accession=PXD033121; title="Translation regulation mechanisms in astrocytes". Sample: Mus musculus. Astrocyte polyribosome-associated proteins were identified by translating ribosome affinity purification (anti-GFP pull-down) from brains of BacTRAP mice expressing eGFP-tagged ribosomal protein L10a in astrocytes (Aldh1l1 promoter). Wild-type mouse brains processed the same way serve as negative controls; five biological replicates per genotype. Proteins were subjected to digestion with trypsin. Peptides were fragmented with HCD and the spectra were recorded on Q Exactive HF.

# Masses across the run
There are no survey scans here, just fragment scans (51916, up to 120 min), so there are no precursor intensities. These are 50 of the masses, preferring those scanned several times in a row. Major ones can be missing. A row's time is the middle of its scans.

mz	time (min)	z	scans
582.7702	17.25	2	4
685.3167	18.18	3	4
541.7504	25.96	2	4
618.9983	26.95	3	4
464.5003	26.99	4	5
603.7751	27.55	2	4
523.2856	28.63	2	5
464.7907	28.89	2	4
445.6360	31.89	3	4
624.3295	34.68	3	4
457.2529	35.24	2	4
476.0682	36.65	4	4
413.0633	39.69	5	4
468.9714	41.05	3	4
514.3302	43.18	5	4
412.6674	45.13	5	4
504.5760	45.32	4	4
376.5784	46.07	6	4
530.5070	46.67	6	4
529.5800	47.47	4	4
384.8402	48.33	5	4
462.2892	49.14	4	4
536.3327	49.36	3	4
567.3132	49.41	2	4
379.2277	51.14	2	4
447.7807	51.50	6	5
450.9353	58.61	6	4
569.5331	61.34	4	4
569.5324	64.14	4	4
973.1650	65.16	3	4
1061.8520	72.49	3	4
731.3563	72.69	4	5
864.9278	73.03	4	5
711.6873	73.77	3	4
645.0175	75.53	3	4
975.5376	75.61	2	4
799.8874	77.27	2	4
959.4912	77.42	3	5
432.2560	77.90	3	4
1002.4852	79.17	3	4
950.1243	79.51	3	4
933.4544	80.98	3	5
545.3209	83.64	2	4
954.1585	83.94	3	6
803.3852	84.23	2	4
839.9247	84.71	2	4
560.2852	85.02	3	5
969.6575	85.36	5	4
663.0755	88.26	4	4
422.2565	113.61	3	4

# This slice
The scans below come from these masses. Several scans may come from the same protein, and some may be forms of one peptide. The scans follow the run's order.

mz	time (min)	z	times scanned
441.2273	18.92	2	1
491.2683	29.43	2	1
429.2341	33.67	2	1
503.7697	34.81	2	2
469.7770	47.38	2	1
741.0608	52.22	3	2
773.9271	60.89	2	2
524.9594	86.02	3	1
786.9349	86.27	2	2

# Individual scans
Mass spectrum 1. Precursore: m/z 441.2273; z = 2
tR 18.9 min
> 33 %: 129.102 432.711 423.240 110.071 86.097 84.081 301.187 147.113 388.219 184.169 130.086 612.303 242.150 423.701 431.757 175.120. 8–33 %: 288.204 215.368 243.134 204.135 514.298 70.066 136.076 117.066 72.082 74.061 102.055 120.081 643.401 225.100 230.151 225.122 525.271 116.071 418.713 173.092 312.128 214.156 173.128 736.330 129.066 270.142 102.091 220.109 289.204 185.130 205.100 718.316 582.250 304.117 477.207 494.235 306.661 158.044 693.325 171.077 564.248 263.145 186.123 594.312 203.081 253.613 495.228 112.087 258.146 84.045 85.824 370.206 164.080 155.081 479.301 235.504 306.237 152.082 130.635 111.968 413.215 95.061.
Putative peptide: TPASHSPGK, 98%
Fragment matches: 70.07 (Imm-P); 74.06 (a1+); 84.08 (Imm-K-NH3); 110.07 (Imm-H); 129.10 (y1-H2O+); 130.09 (y1-NH3+); 147.11 (y1+); 186.12 (y2-H2O+); 204.14 (y2+); 242.15 (a3+); 263.15 (y5++); 270.14 (b3+); 301.19 (y3+); 306.66 (y6++); 312.13 (int SHS); 370.21 (y4-H2O+); 388.22 (y4+); 432.71 (prec-NH3++); 494.24 (b5+); 525.27 (y5+); 612.30 (y6+)

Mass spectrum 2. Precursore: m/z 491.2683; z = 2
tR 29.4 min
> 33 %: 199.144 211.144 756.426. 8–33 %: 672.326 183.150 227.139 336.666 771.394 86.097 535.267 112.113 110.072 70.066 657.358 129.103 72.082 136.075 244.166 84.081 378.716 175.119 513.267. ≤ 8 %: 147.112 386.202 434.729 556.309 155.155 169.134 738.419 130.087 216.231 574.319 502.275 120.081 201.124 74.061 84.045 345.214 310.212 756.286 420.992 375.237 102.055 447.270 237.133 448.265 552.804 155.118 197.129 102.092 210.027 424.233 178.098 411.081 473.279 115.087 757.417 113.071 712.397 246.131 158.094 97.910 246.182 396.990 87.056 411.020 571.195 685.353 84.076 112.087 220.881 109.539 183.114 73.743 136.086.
Putative peptide: (+26)-IAVHC(cam)TVR, 65%
Fragment matches: 72.08 (Imm-V); 74.06 (Imm-T); 86.10 (Imm-L/I); 110.07 (Imm-H); 112.09 (Imm-R-NH3); 112.11 (a1+); 158.09 (y1-NH3+); 175.12 (y1+); 183.15 (a2+); 211.14 (b2+); 310.21 (b3+); 336.67 (y5++); 375.24 (y3+); 386.20 (y6++); 447.27 (b4+); 535.27 (y4+); 672.33 (y5+); 771.39 (y6+)

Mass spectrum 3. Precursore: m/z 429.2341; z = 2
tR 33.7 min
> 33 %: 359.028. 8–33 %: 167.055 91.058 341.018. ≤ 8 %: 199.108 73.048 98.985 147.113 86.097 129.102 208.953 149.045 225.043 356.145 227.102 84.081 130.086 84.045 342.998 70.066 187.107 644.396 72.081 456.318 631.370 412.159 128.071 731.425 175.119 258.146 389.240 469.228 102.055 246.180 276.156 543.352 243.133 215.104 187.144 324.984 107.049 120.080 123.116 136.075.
Putative peptide: (+26)-AEEILEK, 75%
Fragment matches: 70.07 (a1+); 84.05 (Imm-E-H2O); 84.08 (Imm-K-NH3); 86.10 (Imm-L/I); 102.06 (Imm-E); 129.10 (y1-H2O+); 130.09 (y1-NH3+); 147.11 (y1+); 199.11 (a2+); 227.10 (b2+); 258.15 (y2-H2O+); 276.16 (y2+); 356.15 (b3+); 389.24 (y3+); 469.23 (b4+); 631.37 (y5+)

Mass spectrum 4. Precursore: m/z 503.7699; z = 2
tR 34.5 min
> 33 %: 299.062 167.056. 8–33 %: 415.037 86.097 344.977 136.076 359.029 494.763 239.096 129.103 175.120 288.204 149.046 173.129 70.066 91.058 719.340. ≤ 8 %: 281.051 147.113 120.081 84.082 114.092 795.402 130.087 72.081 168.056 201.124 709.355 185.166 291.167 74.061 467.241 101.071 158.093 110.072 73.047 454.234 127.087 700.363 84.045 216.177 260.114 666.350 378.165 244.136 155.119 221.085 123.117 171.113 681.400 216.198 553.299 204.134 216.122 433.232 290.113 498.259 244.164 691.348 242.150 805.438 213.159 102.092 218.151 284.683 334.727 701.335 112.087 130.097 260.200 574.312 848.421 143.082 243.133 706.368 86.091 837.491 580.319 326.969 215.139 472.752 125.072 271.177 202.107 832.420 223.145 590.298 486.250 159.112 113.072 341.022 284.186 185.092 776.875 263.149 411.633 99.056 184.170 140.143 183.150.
Putative peptide: (ac)-VREYELR, 65%
Fragment matches: 72.08 (Imm-V); 84.05 (Imm-E-H2O); 86.10 (Imm-L/I); 112.09 (Imm-R-NH3); 114.09 (a1+); 136.08 (Imm-Y); 158.09 (y1-NH3+); 175.12 (y1+); 271.18 (y2-NH3+); 288.20 (y2+); 433.23 (y6++); 494.76 (prec-H2O++); 580.32 (y4+); 590.30 (b4+); 691.35 (y5-H2O+); 701.34 (b5-H2O+); 709.36 (y5+); 719.34 (b5+); 832.42 (b6+)

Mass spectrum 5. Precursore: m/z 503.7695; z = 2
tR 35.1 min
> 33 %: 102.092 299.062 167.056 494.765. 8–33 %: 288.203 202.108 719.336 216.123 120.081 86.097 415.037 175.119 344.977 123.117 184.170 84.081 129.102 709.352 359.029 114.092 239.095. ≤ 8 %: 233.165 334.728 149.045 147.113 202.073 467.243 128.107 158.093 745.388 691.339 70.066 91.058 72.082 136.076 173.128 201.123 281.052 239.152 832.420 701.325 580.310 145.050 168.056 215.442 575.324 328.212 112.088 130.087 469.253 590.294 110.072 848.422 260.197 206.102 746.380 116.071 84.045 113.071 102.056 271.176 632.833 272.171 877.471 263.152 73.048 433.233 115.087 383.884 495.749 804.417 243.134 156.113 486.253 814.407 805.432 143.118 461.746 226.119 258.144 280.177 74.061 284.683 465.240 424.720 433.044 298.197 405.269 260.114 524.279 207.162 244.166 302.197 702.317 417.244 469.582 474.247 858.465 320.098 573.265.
Putative peptide: (ac)-VREYELR, 85%
Fragment matches: 72.08 (Imm-V); 84.05 (Imm-E-H2O); 86.10 (Imm-L/I); 102.06 (Imm-E); 112.09 (Imm-R-NH3); 114.09 (a1+); 136.08 (Imm-Y); 158.09 (y1-NH3+); 175.12 (y1+); 271.18 (y2-NH3+); 280.18 (b2-H2O+); 288.20 (y2+); 417.24 (y3+); 424.72 (y6-NH3++); 433.23 (y6++); 494.77 (prec-H2O++); 573.27 (b4-NH3+); 580.31 (y4+); 590.29 (b4+); 691.34 (y5-H2O+); 701.33 (b5-H2O+); 702.32 (b5-NH3+); 709.35 (y5+); 719.34 (b5+); 814.41 (b6-H2O+); 832.42 (b6+); 848.42 (y6-NH3+)

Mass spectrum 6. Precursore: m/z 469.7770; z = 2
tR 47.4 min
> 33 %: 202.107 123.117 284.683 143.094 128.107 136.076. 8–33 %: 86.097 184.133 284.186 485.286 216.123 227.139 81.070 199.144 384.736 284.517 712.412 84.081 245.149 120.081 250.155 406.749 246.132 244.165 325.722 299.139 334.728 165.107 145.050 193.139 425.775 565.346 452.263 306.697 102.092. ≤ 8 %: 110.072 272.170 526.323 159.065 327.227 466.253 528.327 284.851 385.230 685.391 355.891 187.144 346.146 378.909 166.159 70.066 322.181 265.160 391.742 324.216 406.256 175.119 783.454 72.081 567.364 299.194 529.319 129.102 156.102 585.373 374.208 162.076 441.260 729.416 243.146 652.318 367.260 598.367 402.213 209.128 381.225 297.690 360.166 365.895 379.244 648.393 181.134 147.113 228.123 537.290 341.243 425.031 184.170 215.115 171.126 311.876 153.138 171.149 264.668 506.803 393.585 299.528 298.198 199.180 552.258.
Putative peptide: (ac)-LAFIAHPK, 65%
Fragment matches: 70.07 (Imm-P); 84.08 (Imm-K-NH3); 86.10 (Imm-L/I); 110.07 (Imm-H); 120.08 (Imm-F); 128.11 (a1+); 129.10 (y1-H2O+); 147.11 (y1+); 156.10 (b1+); 199.14 (a2+); 209.13 (b2-H2O+); 227.14 (b2+); 244.17 (y2+); 374.21 (b3+); 381.23 (y3+); 452.26 (y4+); 565.35 (y5+); 712.41 (y6+); 783.45 (y7+)

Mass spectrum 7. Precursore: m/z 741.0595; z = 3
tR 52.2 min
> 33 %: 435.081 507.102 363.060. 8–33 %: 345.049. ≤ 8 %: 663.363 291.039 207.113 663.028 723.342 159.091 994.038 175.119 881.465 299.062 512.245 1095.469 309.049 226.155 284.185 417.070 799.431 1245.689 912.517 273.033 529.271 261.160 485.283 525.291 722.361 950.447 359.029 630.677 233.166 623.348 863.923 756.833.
Putative peptide: SFPKDDASKPVHLTAFLGYK, 90%
Fragment matches: 207.11 (a2+); 525.29 (y9++); 623.35 (y11++); 630.68 (y17+++); 663.03 (y18+++); 663.36 (y18+++ M+1); 799.43 (y7+); 881.47 (y16++); 912.52 (y8+); 994.04 (y18++); 1245.69 (y11+)

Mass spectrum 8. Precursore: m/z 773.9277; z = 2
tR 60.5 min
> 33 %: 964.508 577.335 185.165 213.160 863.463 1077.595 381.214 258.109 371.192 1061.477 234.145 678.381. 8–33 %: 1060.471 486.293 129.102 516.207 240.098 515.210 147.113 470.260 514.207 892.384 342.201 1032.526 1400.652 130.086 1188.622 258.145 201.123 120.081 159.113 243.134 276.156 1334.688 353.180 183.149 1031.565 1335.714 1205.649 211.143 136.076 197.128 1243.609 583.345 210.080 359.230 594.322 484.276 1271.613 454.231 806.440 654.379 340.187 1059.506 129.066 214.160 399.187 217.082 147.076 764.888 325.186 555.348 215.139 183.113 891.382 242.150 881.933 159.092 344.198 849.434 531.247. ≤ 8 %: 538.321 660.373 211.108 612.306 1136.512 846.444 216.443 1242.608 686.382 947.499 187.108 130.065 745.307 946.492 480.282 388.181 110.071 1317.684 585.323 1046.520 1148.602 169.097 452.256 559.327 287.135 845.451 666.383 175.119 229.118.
Putative peptide: VLEQLTGQTPVFSK, 99%
Fragment matches: 120.08 (Imm-F); 129.10 (y1-H2O+); 130.09 (y1-NH3+); 147.11 (y1+); 185.17 (a2+); 197.13 (int PV); 213.16 (b2+); 215.14 (int LT); 234.15 (y2+); 240.10 (int EQ-H2O); 242.15 (int QL); 243.13 (int LE); 258.11 (int EQ); 287.14 (int TGQ); 342.20 (b3+); 344.20 (int PVF); 353.18 (int LEQ-H2O); 371.19 (int LEQ); 381.21 (y3+); 388.18 (int TGQT); 470.26 (b4+); 480.28 (y4+); 484.28 (int LEQL); 555.35 (a5+); 559.33 (y5-H2O+); 577.34 (y5+); 583.35 (b5+); 594.32 (y11-H2O++); 660.37 (y6-H2O+); 666.38 (b6-H2O+); 678.38 (y6+); 806.44 (y7+); 845.45 (y8-H2O+); 846.44 (y8-NH3+); 863.46 (y8+); 946.49 (y9-H2O+); 947.50 (y9-H2O+ M+1); 964.51 (y9+); 1077.60 (y10+); 1188.62 (y11-NH3+); 1205.65 (y11+); 1334.69 (y12+)

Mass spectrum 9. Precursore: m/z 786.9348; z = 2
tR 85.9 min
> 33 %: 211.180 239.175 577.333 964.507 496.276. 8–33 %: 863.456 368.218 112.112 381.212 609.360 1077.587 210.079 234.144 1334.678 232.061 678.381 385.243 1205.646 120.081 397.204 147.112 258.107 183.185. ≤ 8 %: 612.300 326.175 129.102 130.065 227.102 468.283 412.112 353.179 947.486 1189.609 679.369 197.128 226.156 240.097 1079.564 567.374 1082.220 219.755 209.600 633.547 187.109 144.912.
Compared with scan 8, the neutral mass is about 26.01 Da heavier. Recurring here: that scan's y2+, y3+, y5+, y6+, y8+, y9+, y10+ and y11+. Shifted by that mass: scan 8's b2+ to 239.18, b3+ to 368.22, b4+ to 496.28, b5+ to 609.36.
Putative peptide: (+26)-VLEQLTGQTPVFSK, 85%
Fragment matches: 120.08 (Imm-F); 129.10 (y1-H2O+); 147.11 (y1+); 197.13 (int PV); 211.18 (a2+); 234.14 (y2+); 239.18 (b2+); 240.10 (int EQ-H2O); 258.11 (int EQ); 368.22 (b3+); 381.21 (y3+); 468.28 (a4+); 496.28 (b4+); 577.33 (y5+); 609.36 (b5+); 678.38 (y6+); 863.46 (y8+); 947.49 (y9-NH3+); 964.51 (y9+); 1077.59 (y10+); 1205.65 (y11+)

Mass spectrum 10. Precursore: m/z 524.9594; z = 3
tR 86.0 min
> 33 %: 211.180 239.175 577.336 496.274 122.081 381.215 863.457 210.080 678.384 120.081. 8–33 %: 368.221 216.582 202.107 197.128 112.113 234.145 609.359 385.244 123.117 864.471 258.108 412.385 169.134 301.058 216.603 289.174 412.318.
The same neutral mass as scan 9, in a different charge state and at about the same time. Shared peaks include that scan's b3+, b4+, b5+, y2+, y3+, y5+, y6+ and y8+.
Putative peptide: (+26)-VLEQLTGQTPVFSK, 90%
Fragment matches: 120.08 (Imm-F); 169.13 (int PV-CO); 197.13 (int PV); 211.18 (a2+); 234.15 (y2+); 239.18 (b2+); 258.11 (int EQ); 289.17 (y5++); 368.22 (b3+); 381.22 (y3+); 496.27 (b4+); 577.34 (y5+); 609.36 (b5+); 678.38 (y6+); 863.46 (y8+)

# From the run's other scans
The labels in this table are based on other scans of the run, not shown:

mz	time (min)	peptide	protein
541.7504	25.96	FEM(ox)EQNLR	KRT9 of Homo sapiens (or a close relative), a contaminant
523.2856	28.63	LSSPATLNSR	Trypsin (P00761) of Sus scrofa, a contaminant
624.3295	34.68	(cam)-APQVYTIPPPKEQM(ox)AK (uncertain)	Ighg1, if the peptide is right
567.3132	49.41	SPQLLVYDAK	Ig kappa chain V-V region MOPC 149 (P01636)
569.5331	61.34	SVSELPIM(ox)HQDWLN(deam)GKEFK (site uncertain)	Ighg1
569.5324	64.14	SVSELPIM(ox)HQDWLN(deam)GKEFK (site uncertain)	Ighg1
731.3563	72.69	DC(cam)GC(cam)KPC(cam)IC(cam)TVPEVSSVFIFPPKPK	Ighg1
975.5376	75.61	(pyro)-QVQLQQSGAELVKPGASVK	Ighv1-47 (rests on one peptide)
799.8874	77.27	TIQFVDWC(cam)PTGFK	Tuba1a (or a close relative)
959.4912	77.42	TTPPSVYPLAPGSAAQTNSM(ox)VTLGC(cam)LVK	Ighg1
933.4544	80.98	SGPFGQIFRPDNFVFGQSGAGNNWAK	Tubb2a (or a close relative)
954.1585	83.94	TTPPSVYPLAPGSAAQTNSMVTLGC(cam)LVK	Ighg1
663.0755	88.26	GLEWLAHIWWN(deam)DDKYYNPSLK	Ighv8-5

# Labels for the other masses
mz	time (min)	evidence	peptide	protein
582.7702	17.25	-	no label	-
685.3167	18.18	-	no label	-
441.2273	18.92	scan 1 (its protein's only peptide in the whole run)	TPASHSPGK	Mtus2 (rests on one peptide)
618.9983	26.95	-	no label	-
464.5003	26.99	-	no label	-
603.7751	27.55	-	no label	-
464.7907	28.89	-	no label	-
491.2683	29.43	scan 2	(+26)-IAVHC(cam)TVR (uncertain)	Rpl11, if the peptide is right
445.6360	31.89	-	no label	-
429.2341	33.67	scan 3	(+26)-AEEILEK (uncertain)	Rpl11, if the peptide is right
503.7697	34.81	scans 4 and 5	(ac)-VREYELR	Rpl11
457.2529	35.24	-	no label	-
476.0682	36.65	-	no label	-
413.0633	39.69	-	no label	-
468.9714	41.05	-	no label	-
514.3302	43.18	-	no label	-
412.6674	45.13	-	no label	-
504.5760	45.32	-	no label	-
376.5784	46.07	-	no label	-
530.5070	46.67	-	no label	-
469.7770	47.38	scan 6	(ac)-LAFIAHPK (uncertain)	Rpl29, if the peptide is right
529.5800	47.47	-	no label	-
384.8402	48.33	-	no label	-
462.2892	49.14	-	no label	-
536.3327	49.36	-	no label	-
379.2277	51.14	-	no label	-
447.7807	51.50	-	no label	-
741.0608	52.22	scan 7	SFPKDDASKPVHLTAFLGYK	Rpl3
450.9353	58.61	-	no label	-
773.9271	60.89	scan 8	VLEQLTGQTPVFSK	Rpl11
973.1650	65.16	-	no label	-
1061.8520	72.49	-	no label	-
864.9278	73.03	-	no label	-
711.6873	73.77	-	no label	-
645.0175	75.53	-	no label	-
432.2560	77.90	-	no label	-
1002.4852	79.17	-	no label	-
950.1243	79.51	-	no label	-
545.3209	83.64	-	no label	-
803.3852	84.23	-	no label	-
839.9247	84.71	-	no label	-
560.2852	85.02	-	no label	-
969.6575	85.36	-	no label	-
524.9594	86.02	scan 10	(+26)-VLEQLTGQTPVFSK	Rpl11
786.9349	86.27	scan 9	(+26)-VLEQLTGQTPVFSK	Rpl11
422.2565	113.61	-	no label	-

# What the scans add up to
- Scans 5, 8, 9 and 10: 2 peptides of Large ribosomal subunit protein uL5 (Rpl11, Q9CXW4). These scans cover residues 39-52 and 89-95 of its 178 residues. Scans 2, 3 and 4 may belong here too.